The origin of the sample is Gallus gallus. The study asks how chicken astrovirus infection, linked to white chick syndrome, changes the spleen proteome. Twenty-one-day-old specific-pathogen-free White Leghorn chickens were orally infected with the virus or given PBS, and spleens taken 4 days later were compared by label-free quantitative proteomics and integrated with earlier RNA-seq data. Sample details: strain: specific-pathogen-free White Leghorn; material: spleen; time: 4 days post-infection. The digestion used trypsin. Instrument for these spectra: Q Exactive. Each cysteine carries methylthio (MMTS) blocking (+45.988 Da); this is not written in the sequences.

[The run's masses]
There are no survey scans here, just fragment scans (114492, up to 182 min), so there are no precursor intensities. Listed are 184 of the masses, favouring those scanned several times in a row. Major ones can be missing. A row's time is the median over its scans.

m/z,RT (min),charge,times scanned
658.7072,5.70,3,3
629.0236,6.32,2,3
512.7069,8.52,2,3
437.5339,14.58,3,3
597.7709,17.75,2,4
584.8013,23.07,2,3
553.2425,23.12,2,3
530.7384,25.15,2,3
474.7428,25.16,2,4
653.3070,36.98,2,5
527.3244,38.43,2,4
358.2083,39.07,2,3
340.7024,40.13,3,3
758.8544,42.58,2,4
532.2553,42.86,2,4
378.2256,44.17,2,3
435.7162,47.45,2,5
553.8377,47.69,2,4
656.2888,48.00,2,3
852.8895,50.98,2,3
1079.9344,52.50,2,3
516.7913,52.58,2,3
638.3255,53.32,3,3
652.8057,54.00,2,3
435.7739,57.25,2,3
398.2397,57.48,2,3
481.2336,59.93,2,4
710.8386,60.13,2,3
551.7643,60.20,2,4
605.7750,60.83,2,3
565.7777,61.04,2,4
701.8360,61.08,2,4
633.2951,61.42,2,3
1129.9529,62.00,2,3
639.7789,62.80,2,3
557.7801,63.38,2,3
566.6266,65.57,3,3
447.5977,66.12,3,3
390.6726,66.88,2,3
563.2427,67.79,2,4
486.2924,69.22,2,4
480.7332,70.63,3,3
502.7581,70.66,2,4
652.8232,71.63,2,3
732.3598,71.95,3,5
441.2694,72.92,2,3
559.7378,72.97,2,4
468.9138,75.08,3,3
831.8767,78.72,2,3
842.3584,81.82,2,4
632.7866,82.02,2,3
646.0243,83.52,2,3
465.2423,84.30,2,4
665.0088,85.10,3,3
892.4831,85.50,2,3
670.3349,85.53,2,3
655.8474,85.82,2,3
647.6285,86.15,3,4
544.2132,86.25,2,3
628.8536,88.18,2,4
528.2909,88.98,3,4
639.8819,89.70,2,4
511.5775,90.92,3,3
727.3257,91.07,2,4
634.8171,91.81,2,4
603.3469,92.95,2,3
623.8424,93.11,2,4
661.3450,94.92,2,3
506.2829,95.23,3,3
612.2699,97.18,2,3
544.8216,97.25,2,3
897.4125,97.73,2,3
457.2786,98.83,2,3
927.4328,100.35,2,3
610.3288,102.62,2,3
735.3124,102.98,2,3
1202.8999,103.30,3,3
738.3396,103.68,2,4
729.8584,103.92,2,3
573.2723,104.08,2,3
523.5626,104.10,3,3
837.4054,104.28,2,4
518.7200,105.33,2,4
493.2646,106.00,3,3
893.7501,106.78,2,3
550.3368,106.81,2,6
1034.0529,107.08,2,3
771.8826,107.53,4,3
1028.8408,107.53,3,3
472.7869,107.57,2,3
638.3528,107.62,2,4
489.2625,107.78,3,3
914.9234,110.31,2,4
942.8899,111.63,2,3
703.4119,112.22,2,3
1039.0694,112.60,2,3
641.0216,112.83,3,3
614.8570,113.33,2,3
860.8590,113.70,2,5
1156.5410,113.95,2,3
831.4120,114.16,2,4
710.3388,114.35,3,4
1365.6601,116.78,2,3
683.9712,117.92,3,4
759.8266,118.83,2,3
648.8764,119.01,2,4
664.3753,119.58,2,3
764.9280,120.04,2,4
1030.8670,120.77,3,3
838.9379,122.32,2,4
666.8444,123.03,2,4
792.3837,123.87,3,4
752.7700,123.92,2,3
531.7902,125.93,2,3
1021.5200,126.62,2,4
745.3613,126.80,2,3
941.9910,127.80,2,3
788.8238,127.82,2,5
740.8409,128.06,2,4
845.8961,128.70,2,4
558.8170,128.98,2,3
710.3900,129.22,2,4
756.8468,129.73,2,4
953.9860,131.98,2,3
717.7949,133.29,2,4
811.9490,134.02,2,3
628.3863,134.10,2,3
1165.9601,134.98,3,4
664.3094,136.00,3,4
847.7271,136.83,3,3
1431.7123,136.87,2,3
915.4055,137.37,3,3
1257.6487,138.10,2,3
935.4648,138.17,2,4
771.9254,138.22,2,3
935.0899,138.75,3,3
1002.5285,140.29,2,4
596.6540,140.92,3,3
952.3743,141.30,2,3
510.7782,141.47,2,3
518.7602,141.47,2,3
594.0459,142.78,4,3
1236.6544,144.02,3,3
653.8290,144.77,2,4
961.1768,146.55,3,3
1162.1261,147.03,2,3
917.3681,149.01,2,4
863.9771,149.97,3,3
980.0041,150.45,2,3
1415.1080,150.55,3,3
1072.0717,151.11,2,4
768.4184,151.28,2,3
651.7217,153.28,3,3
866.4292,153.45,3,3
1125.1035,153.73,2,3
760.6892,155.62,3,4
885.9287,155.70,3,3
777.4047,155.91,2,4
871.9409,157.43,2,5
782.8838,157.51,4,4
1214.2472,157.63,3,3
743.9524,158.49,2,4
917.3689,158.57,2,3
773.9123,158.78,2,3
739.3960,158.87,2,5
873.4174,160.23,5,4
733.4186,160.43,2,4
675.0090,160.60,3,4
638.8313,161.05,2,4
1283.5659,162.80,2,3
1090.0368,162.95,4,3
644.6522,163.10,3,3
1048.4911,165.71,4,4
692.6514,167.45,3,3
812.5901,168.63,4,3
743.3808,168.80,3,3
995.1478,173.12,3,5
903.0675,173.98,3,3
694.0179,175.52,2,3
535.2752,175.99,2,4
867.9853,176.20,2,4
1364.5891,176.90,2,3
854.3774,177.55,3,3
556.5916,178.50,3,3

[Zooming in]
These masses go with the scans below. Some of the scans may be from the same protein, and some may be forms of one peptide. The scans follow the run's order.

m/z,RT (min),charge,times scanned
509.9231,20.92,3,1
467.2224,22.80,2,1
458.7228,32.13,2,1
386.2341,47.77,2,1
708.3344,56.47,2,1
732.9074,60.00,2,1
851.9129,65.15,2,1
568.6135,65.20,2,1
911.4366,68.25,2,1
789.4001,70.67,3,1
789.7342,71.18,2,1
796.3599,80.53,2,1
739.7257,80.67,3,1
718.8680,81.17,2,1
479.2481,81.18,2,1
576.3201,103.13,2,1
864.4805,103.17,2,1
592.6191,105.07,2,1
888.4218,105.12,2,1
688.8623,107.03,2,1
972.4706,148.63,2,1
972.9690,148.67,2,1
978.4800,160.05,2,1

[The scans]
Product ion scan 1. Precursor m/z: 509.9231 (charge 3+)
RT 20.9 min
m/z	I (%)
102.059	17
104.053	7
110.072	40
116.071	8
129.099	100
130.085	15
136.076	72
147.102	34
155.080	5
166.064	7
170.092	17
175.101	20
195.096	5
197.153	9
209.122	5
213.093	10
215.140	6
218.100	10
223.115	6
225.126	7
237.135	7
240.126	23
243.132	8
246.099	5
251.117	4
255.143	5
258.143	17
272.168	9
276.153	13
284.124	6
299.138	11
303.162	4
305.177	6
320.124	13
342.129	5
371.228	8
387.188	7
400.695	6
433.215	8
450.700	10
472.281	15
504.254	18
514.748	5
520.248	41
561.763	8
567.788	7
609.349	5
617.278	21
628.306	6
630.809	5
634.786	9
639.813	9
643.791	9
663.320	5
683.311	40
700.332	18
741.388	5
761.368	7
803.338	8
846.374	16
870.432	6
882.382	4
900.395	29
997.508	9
Plausible peptides:
- KLEEKPGEPDEEK (99%)
Source protein: Family with sequence similarity 114 member A1 (FAM114A1, A0A8V0YQR5)
What each peak is:
y1-NH3: 130.085
y2-H2O: 258.143
y2: 276.153
int(PGE): 284.124
int(EPD): 342.129
b3: 371.228
y3-H2O: 387.188
y8 2+: 450.700
y9 2+: 514.748
y5: 617.278
y11-H2O 2+: 634.786
y11 2+: 643.791
y12 2+: 700.332
y7: 803.338
y8-H2O: 882.382
y8: 900.395

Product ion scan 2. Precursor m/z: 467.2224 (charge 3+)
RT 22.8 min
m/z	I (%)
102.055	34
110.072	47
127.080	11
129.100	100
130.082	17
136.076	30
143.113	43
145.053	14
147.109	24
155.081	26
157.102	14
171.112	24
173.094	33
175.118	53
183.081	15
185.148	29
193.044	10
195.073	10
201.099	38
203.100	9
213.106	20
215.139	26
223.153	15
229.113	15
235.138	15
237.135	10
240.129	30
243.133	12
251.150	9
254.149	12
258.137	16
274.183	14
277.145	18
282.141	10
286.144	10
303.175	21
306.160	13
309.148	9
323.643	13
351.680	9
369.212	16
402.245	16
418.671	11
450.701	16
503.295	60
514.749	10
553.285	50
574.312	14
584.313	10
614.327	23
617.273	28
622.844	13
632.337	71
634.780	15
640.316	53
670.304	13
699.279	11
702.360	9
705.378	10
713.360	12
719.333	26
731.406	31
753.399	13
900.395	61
Relative to scan 1, the neutral mass is about 128.10 Da lighter. Recurring here: scan 1's y5, y8, y8 2+ and y9 2+. Moved by the same mass: that scan's b3 to 243.133 (b2 here).
Plausible peptides:
- LEEKPGEPDEEK (90%)
Source protein: Family with sequence similarity 114 member A1 (FAM114A1, A0A8V0YQR5)
What each peak is:
immonium E: 102.055
y1-H2O: 129.100
y3 2+: 203.100
a2: 215.139
b2: 243.133
y5 2+: 309.148
y8 2+: 450.701
y9 2+: 514.749
y5: 617.273
y11-H2O 2+: 634.780
y8: 900.395

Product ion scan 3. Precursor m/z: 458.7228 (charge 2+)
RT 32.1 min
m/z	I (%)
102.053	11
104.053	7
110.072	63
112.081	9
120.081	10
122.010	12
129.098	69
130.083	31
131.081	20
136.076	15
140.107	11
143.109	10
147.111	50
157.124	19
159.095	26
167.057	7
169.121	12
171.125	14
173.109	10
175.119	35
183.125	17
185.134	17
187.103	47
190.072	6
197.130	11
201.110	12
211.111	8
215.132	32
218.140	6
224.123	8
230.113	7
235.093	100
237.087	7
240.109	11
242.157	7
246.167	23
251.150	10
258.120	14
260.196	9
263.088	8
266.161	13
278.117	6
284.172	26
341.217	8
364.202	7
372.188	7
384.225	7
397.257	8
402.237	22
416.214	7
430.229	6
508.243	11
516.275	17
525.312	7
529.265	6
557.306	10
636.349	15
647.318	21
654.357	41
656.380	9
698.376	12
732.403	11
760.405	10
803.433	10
Plausible peptides:
- CIEQLHK (99%)
Source protein: Family with sequence similarity 114 member A1 (FAM114A1, A0A8V0YQR5)
What each peak is:
immonium E: 102.053
immonium H: 110.072
a1: 122.010
y1: 147.111
a2: 235.093
b2: 263.088
y2-H2O: 266.161
y2: 284.172
y6 2+: 384.225
y3: 397.257
y4: 525.312
y5-H2O: 636.349
y5: 654.357

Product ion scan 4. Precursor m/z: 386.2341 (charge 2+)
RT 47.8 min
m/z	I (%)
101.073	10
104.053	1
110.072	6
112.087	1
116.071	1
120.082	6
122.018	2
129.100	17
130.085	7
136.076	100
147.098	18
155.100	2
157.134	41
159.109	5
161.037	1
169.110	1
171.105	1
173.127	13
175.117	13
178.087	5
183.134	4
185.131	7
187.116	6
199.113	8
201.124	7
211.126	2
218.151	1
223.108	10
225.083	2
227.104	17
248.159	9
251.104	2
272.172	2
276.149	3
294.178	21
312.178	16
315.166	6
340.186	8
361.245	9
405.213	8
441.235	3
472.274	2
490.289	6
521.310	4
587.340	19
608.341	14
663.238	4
Plausible peptides:
- AIPELTK (90%)
Source protein: Catenin beta 1 (CTNNB1, A0A1D5NYE8)
What each peak is:
y1-NH3: 130.085
a2: 157.134
b2: 185.131
y2: 248.159
y5 2+: 294.178
int(IPE): 340.186
y3: 361.245
int(PELT): 441.235
y4-H2O: 472.274
y4: 490.289
y5: 587.340

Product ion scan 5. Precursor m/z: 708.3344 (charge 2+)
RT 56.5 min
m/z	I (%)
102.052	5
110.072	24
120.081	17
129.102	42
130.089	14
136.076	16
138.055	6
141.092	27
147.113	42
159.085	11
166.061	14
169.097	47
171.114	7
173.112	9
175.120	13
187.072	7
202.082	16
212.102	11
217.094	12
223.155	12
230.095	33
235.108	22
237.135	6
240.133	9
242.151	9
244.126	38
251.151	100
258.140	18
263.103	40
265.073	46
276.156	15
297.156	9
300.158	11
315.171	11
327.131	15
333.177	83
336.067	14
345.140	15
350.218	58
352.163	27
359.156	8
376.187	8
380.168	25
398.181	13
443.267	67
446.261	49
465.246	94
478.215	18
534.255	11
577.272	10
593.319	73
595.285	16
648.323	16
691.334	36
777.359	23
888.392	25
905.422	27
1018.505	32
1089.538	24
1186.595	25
Plausible peptides:
- NDPALQEAVDESK (98%)
Source protein: Glycophorin C (GYPC, A0A8V0ZEA3)
What each peak is:
y1-H2O: 129.102
y1: 147.113
a2: 202.082
b3: 327.131
y4: 478.215
y6: 648.323
y7: 777.359
y8-NH3: 888.392
y8: 905.422
y9: 1018.505
y10: 1089.538
y11: 1186.595

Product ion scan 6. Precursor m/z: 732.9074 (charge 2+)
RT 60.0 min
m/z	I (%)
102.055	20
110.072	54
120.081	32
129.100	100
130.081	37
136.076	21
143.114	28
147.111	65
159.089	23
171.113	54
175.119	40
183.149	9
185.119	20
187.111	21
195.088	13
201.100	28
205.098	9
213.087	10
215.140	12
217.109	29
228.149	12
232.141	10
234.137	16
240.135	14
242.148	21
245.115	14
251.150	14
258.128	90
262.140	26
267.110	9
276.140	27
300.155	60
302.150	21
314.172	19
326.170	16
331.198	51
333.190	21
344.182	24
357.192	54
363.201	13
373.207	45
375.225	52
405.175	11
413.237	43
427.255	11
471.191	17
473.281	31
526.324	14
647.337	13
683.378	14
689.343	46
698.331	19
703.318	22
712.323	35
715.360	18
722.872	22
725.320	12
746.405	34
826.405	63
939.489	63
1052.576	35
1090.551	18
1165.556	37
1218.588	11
Plausible peptides:
- VAELILHGQEVEK (99%)
Source protein: Family with sequence similarity 114 member A1 (FAM114A1, A0A8V0YQR5)
What each peak is:
immonium E: 102.055
immonium H: 110.072
y1: 147.111
b2: 171.113
b3: 300.155
int(AEL): 314.172
y3: 375.225
b4: 413.237
int(AELI): 427.255
b5: 526.324
y12 2+: 683.378
y6: 689.343
y7: 826.405
y8: 939.489
y9: 1052.576

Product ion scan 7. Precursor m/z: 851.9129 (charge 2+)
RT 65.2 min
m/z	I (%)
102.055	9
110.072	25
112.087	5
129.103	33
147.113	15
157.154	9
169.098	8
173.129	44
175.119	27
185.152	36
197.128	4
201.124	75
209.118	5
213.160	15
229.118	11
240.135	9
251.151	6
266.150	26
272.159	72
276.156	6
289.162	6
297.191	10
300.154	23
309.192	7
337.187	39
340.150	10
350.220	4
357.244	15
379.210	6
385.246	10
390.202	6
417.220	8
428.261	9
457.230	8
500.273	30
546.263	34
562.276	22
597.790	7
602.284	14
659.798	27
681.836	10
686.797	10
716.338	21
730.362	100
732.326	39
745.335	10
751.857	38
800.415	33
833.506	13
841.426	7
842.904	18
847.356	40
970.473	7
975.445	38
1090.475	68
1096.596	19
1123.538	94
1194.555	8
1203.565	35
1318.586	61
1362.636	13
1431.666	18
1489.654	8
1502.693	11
Plausible peptides:
- SLALDIDKDADEQNR (99%)
Source protein: BET1-like protein (BET1L, Q5ZLZ4)
What each peak is:
immonium E: 102.055
immonium R-NH3: 112.087
a2: 173.129
y1: 175.119
b2: 201.124
int(LD): 229.118
b3: 272.159
y2: 289.162
int(ALD): 300.154
b4: 385.246
y3: 417.220
int(LDID): 457.230
b5: 500.273
y4: 546.263
y10 2+: 602.284
y11 2+: 659.798
y12 2+: 716.338
y6: 732.326
y13 2+: 751.857
prec-H2O 2+: 842.904
y7: 847.356
y8: 975.445
y9: 1090.475
y10: 1203.565
y11: 1318.586
y12: 1431.666

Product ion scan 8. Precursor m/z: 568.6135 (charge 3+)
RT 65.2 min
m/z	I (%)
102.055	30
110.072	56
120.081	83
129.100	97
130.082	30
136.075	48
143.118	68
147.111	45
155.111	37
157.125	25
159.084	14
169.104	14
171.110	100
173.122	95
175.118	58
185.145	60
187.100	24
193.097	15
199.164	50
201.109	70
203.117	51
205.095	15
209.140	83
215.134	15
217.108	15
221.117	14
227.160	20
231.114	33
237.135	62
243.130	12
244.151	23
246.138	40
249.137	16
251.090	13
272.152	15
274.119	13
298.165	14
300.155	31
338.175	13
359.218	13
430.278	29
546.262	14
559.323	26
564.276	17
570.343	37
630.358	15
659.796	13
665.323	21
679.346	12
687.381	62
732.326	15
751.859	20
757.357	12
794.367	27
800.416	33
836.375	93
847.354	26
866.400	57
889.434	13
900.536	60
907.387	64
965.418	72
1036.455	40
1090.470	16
Plausible peptides:
- SLALDIDKDADEQNR isolated at M+1 (90%)
Source protein: BET1-like protein (BET1L, Q5ZLZ4)
What each peak is:
immonium E: 102.055
y1: 175.118
y4: 546.262
y11 2+: 659.796
y6: 732.326
y13 2+: 751.859
y7: 847.354
y9: 1090.470

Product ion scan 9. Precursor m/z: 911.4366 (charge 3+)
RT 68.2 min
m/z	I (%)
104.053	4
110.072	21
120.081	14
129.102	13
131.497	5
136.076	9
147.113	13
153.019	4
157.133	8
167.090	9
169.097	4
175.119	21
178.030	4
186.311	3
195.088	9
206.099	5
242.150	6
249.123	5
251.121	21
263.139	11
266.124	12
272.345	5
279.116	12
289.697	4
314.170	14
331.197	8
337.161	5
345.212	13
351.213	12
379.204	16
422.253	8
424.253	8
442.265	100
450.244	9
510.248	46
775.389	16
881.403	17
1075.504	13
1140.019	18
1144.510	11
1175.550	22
Plausible peptides: no peptide assigned

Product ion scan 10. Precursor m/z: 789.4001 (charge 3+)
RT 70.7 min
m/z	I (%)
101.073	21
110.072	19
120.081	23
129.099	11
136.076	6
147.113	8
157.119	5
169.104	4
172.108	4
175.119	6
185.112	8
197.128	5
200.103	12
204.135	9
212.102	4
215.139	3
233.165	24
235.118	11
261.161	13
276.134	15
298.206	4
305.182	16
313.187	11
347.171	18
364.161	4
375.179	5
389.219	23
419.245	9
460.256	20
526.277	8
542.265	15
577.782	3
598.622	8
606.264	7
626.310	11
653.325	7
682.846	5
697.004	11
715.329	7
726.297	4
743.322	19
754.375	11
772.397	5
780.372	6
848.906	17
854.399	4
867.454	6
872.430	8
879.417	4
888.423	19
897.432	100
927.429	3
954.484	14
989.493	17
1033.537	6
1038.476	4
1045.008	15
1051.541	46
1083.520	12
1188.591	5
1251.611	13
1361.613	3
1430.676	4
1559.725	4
Plausible peptides:
- IFQALPHENQHPSLTGYQTGK (99%)
Source protein: Cystatin A (CSTA, A0A8V0ZET4)
What each peak is:
immonium H: 110.072
immonium F: 120.081
immonium Y: 136.076
y1: 147.113
int(QA-CO): 172.108
int(LT-H2O): 197.128
int(QA): 200.103
y2: 204.135
int(LT): 215.139
a2: 233.165
int(PH): 235.118
b2: 261.161
int(FQ): 276.134
y3: 305.182
int(QAL): 313.187
int(FQA): 347.171
int(PHE): 364.161
b3: 389.219
b4: 460.256
y10 2+: 526.277
int(PHENQ): 606.264
y6: 653.325
int(PHENQH): 743.322
y7: 754.375
y14 2+: 780.372
y15 2+: 848.906
y8: 867.454
y16-H2O 2+: 888.423
y16 2+: 897.432
y9: 954.484
y18 2+: 989.493
y10-H2O: 1033.537
y19-NH3 2+: 1045.008
y10: 1051.541
y11: 1188.591

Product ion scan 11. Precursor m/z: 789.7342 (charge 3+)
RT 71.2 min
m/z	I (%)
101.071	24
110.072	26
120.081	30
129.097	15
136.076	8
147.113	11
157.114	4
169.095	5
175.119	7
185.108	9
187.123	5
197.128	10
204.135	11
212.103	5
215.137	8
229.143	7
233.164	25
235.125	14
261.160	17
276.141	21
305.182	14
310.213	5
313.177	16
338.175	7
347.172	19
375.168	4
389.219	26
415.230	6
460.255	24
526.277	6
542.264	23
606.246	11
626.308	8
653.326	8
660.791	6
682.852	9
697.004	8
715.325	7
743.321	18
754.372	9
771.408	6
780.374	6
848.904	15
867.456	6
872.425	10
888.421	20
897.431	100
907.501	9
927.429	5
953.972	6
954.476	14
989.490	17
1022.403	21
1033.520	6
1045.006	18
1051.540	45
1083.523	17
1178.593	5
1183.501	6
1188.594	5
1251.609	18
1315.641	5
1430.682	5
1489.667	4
Plausible peptides:
- IFQALPHENQHPSLTGYQTGK isolated at M+1 (99%)
Source protein: Cystatin A (CSTA, A0A8V0ZET4)
What each peak is:
immonium Q: 101.071
immonium H: 110.072
immonium F: 120.081
immonium Y: 136.076
y1: 147.113
int(LT-H2O): 197.128
y2: 204.135
int(LT): 215.137
a2: 233.164
b2: 261.160
y3: 305.182
int(FQA): 347.172
b3: 389.219
y4-H2O: 415.230
b4: 460.255
y10 2+: 526.277
y6: 653.326
int(PHENQH): 743.321
y7: 754.372
y14 2+: 780.374
y15 2+: 848.904
y8: 867.456
y16-H2O 2+: 888.421
y16 2+: 897.431
y17 2+: 953.972
y9: 954.476
y18 2+: 989.490
b9-NH3: 1033.520
y19-NH3 2+: 1045.006
y10: 1051.540
b10: 1178.593
y11: 1188.594
b11: 1315.641
y13: 1430.682

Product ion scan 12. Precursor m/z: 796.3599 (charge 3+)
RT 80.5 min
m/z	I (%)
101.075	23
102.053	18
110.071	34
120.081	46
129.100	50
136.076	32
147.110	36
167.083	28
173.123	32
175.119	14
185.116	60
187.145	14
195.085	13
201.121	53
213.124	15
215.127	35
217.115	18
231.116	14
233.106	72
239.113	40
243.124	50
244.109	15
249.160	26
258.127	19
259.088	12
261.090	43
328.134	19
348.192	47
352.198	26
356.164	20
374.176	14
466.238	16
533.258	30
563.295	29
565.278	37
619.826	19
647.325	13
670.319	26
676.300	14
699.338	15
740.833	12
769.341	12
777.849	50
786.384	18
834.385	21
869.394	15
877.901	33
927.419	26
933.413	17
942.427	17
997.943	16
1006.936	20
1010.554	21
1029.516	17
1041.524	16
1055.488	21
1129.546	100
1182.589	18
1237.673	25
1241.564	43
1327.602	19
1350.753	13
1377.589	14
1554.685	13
Plausible peptides:
- EMLEESLGQQWQEQHGEAEK isolated at M+1 (99%)
Source protein: Paranemin (O57613)
What each peak is:
a1: 102.053
immonium H: 110.071
y5-H2O 2+: 258.127
b2: 261.090
b3-H2O: 356.164
b3: 374.176
y5: 533.258
y6: 670.319
y11-H2O 2+: 676.300
y12-NH3 2+: 740.833
y13-NH3 2+: 769.341
y13 2+: 777.849
y14 2+: 834.385
y15-NH3 2+: 869.394
y15 2+: 877.901
y8: 927.419
y16-H2O 2+: 933.413
y16 2+: 942.427
y17-H2O 2+: 997.943
y17 2+: 1006.936
y9: 1055.488
y10: 1241.564
y13: 1554.685

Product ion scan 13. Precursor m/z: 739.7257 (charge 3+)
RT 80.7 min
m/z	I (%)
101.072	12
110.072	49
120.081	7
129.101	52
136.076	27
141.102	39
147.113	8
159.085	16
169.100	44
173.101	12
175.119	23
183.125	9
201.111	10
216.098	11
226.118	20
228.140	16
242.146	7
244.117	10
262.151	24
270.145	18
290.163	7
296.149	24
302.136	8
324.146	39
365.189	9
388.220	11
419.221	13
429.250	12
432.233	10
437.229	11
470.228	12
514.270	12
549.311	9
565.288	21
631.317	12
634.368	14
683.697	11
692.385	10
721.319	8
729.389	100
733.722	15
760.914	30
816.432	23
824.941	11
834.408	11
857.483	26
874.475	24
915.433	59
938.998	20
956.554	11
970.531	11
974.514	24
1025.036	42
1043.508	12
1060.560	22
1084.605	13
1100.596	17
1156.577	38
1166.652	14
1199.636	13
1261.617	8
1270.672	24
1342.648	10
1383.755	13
Plausible peptides:
- PATAEVQHLADQVKPQLESR (99%)
Source protein: Cystatin A (CSTA, A0A8V0ZET4)
What each peak is:
immonium Q: 101.072
immonium H: 110.072
a2: 141.102
b2: 169.100
y1: 175.119
int(PQ): 226.118
a3: 242.146
y2: 262.151
b3: 270.145
int(TAE): 302.136
y7 2+: 429.250
b5: 470.228
b12 2+: 631.317
y18 3+: 683.697
y12 2+: 692.385
y6: 729.389
prec-H2O 3+: 733.722
y13 2+: 760.914
y14-NH3 2+: 816.432
y14 2+: 824.941
b8: 834.408
y7: 857.483
y15 2+: 874.475
y16 2+: 938.998
y8: 956.554
y17 2+: 974.514
y18 2+: 1025.036
y19 2+: 1060.560
y9: 1084.605
y10: 1199.636
b12: 1261.617
y11: 1270.672
y12: 1383.755

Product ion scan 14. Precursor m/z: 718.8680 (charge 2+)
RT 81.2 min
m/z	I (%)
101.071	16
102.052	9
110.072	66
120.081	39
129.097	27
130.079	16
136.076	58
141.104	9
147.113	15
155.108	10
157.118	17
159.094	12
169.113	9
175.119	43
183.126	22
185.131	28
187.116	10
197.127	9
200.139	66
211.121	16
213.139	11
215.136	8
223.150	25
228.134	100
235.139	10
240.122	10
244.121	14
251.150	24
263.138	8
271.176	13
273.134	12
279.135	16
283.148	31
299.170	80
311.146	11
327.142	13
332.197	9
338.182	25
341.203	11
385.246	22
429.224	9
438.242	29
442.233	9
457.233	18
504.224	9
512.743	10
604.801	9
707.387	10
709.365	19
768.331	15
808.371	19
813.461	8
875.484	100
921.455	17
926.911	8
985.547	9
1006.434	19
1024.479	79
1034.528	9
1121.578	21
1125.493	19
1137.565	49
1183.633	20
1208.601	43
Plausible peptides:
- NLALCPANHAPLR isolated at M+1 (99%)
Source protein: Catenin beta 1 (CTNNB1, A0A1D5NYE8)
What each peak is:
immonium H: 110.072
y1: 175.119
a2: 200.139
b2: 228.134
a3: 271.176
b3: 299.170
y8 2+: 438.242
y9-NH3 2+: 504.224
y9 2+: 512.743
y11 2+: 604.801
y6: 707.387
prec-H2O 2+: 709.365
y8: 875.484
y9: 1024.479
y10: 1137.565
y11: 1208.601

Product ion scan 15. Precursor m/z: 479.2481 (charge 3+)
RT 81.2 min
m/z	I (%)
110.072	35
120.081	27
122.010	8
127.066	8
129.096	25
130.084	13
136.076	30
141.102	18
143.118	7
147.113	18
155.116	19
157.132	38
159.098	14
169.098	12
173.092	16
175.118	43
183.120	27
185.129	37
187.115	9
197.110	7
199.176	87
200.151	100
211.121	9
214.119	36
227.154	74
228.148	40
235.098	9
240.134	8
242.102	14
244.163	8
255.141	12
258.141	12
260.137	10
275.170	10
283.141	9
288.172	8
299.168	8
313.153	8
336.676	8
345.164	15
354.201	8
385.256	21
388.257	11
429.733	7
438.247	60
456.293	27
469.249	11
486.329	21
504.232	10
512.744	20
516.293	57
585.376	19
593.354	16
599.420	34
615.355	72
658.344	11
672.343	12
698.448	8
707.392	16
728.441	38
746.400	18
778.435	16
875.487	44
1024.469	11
Plausible peptides:
- NLALCPANHAPLR (99%)
Source protein: Catenin beta 1 (CTNNB1, A0A1D5NYE8)
What each peak is:
immonium H: 110.072
y1: 175.118
int(PAN): 283.141
b3: 299.168
y6 2+: 354.201
y3: 385.256
y8-NH3 2+: 429.733
y8 2+: 438.247
y4: 456.293
y9-NH3 2+: 504.232
y9 2+: 512.744
y5: 593.354
y6: 707.392
y7: 778.435
y8: 875.487
y9: 1024.469

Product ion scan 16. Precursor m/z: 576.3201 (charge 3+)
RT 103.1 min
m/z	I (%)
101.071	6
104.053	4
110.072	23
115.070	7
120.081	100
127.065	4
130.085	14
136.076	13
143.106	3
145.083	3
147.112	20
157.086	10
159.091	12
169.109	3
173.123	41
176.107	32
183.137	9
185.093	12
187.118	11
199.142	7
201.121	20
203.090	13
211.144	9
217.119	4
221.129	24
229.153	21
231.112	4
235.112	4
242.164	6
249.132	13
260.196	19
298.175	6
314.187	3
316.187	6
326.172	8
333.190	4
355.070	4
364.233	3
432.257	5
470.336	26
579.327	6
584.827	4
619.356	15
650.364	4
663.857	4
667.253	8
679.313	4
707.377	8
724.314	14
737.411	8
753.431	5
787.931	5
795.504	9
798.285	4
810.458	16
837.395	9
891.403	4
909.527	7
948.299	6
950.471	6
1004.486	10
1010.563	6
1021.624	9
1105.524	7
Plausible peptides:
- SLLSSASATVGHGITAVR (90%)
Source protein: Family with sequence similarity 114 member A1 (FAM114A1, A0A8V0YQR5)
What each peak is:
immonium H: 110.072
b2: 201.121
y12 2+: 584.827
y14 2+: 663.857
y15 2+: 707.377
y7: 753.431
y8: 810.458
y9: 909.527
y10: 1010.563

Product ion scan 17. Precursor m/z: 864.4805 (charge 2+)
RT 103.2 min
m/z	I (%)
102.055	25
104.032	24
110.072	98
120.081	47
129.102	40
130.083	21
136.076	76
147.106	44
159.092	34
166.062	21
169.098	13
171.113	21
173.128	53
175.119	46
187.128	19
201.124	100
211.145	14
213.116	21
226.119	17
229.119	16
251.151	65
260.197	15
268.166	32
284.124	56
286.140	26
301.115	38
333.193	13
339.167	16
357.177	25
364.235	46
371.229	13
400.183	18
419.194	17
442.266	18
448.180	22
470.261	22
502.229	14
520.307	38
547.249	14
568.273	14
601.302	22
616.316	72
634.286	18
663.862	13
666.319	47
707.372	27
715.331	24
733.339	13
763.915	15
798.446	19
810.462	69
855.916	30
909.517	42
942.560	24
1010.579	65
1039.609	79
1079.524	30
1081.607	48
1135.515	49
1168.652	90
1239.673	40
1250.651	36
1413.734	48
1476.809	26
Plausible peptides:
- SLLSSASATVGHGITAVR isolated at M+1 (99%)
Source protein: Family with sequence similarity 114 member A1 (FAM114A1, A0A8V0YQR5)
What each peak is:
immonium H: 110.072
a2: 173.128
y1: 175.119
b2: 201.124
b5-H2O: 470.261
y14 2+: 663.862
y15 2+: 707.372
y16 2+: 763.915
y8: 810.462
y9: 909.517
y10: 1010.579
y11: 1081.607
y12: 1168.652
y13: 1239.673
y15: 1413.734

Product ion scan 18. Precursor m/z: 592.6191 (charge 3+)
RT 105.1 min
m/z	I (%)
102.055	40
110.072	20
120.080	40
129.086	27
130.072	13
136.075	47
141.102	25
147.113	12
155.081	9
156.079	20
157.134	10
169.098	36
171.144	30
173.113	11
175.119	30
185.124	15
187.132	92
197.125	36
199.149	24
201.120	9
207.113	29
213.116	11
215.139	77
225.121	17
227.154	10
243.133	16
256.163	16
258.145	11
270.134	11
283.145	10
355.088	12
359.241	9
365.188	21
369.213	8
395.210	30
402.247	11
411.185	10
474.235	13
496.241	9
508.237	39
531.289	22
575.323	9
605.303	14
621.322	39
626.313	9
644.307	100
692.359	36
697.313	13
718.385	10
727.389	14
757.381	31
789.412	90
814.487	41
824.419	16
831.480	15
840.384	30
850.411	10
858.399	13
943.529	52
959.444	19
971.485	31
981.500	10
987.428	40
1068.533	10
Plausible peptides:
- AGDREDITEPAICALR (90%)
Source protein: Catenin beta 1 (CTNNB1, A0A1D5NYE8)
What each peak is:
immonium E: 102.055
y1: 175.119
y3: 359.241
y7 2+: 395.210
y4: 508.237
y5: 621.322
y6: 692.359
y7: 789.412
b8-H2O: 840.384
b8: 858.399

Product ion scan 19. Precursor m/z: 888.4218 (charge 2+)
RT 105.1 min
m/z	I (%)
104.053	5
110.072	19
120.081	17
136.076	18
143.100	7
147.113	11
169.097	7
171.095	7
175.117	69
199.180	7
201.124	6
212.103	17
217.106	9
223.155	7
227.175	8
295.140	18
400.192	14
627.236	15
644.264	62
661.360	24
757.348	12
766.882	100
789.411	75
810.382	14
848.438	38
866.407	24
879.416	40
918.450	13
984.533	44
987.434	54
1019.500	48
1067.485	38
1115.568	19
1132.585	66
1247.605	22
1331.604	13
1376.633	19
Plausible peptides:
- AGDREDITEPAICALR (99%)
Source protein: Catenin beta 1 (CTNNB1, A0A1D5NYE8)
What each peak is:
int(PA): 169.097
y1: 175.117
b4: 400.192
b6-NH3: 627.236
b6: 644.264
b7: 757.348
y13 2+: 766.882
y7: 789.411
prec-H2O 2+: 879.416
y8: 918.450
b9: 987.434
y9: 1019.500
y10-NH3: 1115.568
y10: 1132.585
y11: 1247.605
y12: 1376.633

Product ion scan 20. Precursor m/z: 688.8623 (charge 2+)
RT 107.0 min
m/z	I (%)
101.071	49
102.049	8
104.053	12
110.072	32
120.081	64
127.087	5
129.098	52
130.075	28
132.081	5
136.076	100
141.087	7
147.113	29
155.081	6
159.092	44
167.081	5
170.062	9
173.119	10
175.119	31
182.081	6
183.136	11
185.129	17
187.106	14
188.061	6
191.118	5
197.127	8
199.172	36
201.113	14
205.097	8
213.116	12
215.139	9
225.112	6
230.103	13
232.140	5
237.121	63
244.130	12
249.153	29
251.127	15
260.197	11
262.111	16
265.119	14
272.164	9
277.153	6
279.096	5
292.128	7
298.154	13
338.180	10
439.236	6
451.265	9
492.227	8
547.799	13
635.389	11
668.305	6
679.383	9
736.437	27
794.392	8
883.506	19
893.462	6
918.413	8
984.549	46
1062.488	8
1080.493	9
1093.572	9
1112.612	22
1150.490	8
Plausible peptides:
- TYQTFTAIIYR (99%)
Source protein: Cystatin A (CSTA, A0A8V0ZET4)
What each peak is:
immonium Q: 101.071
immonium F: 120.081
immonium Y: 136.076
y1: 175.119
a2: 237.121
b2: 265.119
y2: 338.180
y3: 451.265
y9-H2O 2+: 547.799
y5: 635.389
y6: 736.437
y7: 883.506
y8: 984.549
y9: 1112.612

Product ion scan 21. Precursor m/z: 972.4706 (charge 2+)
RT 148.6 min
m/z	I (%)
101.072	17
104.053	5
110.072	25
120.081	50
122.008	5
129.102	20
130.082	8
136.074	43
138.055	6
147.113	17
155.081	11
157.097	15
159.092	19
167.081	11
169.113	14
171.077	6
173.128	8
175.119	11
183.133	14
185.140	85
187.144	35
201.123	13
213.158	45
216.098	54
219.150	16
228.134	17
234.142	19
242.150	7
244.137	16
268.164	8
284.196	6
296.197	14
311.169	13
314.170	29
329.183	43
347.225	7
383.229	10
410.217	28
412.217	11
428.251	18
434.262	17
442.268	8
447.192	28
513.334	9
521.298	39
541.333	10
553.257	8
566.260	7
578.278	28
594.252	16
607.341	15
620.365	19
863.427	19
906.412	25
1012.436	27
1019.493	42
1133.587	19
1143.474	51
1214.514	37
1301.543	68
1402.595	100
Plausible peptides:
- VLTNLTSAMCNEVSSLSK isolated at M+1 (99%)
Source protein: Family with sequence similarity 114 member A1 (FAM114A1, A0A8V0YQR5)
What each peak is:
immonium M: 104.053
y1-H2O: 129.102
y1: 147.113
b2: 213.158
y2: 234.142
b3-H2O: 296.197
int(LTN-H2O): 311.169
int(LTN): 329.183
y3: 347.225
b4: 428.251
y4: 434.262
a5: 513.334
y5: 521.298
b5: 541.333
y6: 620.365
y8: 863.427
y9: 1012.436
y10: 1143.474
y11: 1214.514
y12: 1301.543
y13: 1402.595

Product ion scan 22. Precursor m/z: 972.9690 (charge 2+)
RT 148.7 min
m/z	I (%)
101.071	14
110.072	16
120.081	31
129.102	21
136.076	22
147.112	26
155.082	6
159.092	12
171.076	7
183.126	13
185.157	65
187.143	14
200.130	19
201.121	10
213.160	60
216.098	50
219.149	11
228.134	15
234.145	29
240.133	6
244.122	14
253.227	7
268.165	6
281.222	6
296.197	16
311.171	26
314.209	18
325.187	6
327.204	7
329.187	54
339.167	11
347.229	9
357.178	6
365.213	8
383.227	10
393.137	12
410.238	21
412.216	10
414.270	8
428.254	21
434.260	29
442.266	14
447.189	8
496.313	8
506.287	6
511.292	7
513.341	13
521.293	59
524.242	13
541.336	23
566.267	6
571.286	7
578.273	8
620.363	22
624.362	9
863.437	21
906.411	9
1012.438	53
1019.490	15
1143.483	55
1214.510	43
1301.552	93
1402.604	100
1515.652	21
Plausible peptides:
- VLTNLTSAMCNEVSSLSK isolated at M+2 (99%)
Source protein: Family with sequence similarity 114 member A1 (FAM114A1, A0A8V0YQR5)
What each peak is:
y1-H2O: 129.102
y1: 147.112
int(SL): 201.121
b2: 213.160
int(TN): 216.098
int(NL): 228.134
y2: 234.145
b3-H2O: 296.197
b3: 314.209
y3: 347.229
b4-H2O: 410.238
b4: 428.254
y4: 434.260
int(LTNL): 442.266
a5: 513.341
y5: 521.293
b5: 541.336
y6: 620.363
b6-H2O: 624.362
y8: 863.437
y9: 1012.438
y10: 1143.483
y11: 1214.510
y12: 1301.552
y13: 1402.604

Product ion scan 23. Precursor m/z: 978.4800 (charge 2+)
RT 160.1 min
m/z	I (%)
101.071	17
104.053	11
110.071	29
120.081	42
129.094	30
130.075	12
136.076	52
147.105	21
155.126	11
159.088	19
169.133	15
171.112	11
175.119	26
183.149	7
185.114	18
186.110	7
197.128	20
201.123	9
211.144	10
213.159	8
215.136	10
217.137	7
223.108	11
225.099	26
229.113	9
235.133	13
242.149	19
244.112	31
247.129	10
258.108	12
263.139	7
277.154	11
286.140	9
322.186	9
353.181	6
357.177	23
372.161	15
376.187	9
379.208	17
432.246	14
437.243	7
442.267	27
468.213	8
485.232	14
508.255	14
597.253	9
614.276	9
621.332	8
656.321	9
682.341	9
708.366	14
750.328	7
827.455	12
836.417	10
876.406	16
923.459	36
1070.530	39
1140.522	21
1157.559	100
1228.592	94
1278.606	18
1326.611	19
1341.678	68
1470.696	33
Plausible peptides:
- AGLDQELASFSQSLEGFR isolated at M+1 (99%)
Source protein: Paranemin (O57613)
What each peak is:
a2: 101.071
immonium F: 120.081
int(GL): 171.112
y1: 175.119
int(SL): 201.123
b3: 242.149
int(QE): 258.108
int(GLD): 286.140
y2: 322.186
b4: 357.177
y3: 379.208
b5-NH3: 468.213
b5: 485.232
y4: 508.255
b6-NH3: 597.253
b6: 614.276
y5: 621.332
y6: 708.366
y7: 836.417
y8: 923.459
y9: 1070.530
y10-NH3: 1140.522
y10: 1157.559
y11: 1228.592
y12: 1341.678
y13: 1470.696

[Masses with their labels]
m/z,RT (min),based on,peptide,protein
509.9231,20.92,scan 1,KLEEKPGEPDEEK,FAM114A1
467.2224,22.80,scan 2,LEEKPGEPDEEK,FAM114A1
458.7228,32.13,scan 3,CIEQLHK,FAM114A1
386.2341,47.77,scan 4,AIPELTK,CTNNB1
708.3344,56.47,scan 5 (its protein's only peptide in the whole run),NDPALQEAVDESK,GYPC (rests on one peptide)
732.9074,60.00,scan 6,VAELILHGQEVEK,FAM114A1
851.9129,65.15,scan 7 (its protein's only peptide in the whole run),SLALDIDKDADEQNR,BET1L (rests on one peptide)
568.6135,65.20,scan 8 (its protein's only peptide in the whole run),SLALDIDKDADEQNR isolated at M+1,BET1L (rests on one peptide)
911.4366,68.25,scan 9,unassigned,-
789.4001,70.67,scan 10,IFQALPHENQHPSLTGYQTGK,CSTA
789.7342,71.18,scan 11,IFQALPHENQHPSLTGYQTGK isolated at M+1,CSTA
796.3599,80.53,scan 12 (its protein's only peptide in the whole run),EMLEESLGQQWQEQHGEAEK isolated at M+1,Paranemin (O57613) (rests on one peptide)
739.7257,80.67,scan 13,PATAEVQHLADQVKPQLESR,CSTA
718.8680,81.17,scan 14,NLALCPANHAPLR isolated at M+1,CTNNB1
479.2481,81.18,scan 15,NLALCPANHAPLR,CTNNB1
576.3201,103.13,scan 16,SLLSSASATVGHGITAVR,FAM114A1
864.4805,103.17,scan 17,SLLSSASATVGHGITAVR isolated at M+1,FAM114A1
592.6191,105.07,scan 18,AGDREDITEPAICALR,CTNNB1
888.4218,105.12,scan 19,AGDREDITEPAICALR,CTNNB1
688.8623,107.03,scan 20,TYQTFTAIIYR,CSTA
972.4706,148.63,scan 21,VLTNLTSAMCNEVSSLSK isolated at M+1,FAM114A1
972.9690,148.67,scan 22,VLTNLTSAMCNEVSSLSK isolated at M+2,FAM114A1
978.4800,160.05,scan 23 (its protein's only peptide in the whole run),AGLDQELASFSQSLEGFR isolated at M+1,Paranemin (O57613) (rests on one peptide)

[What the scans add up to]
- Scans 1, 2, 3, 6, 16, 17, 21 and 22: 6 peptides of Family with sequence similarity 114 member A1 (FAM114A1, A0A8V0YQR5). These scans cover residues 133-150, 405-417, 456-475 and 483-500 of its 561 residues.
- Scans 4, 14, 15, 18 and 19: 3 peptides of Catenin beta 1 (CTNNB1, A0A1D5NYE8). These scans cover residues 152-158, 454-469 and 516-528 of its 781 residues.
- Scans 10, 11, 13 and 20: 3 peptides of Cystatin A (CSTA, A0A8V0ZET4). These scans cover residues 36-55, 59-69 and 93-113 of its 122 residues.
- Scans 12 and 23: 2 peptides of Paranemin (O57613). These scans cover residues 157-174 and 250-269 of its 1748 residues.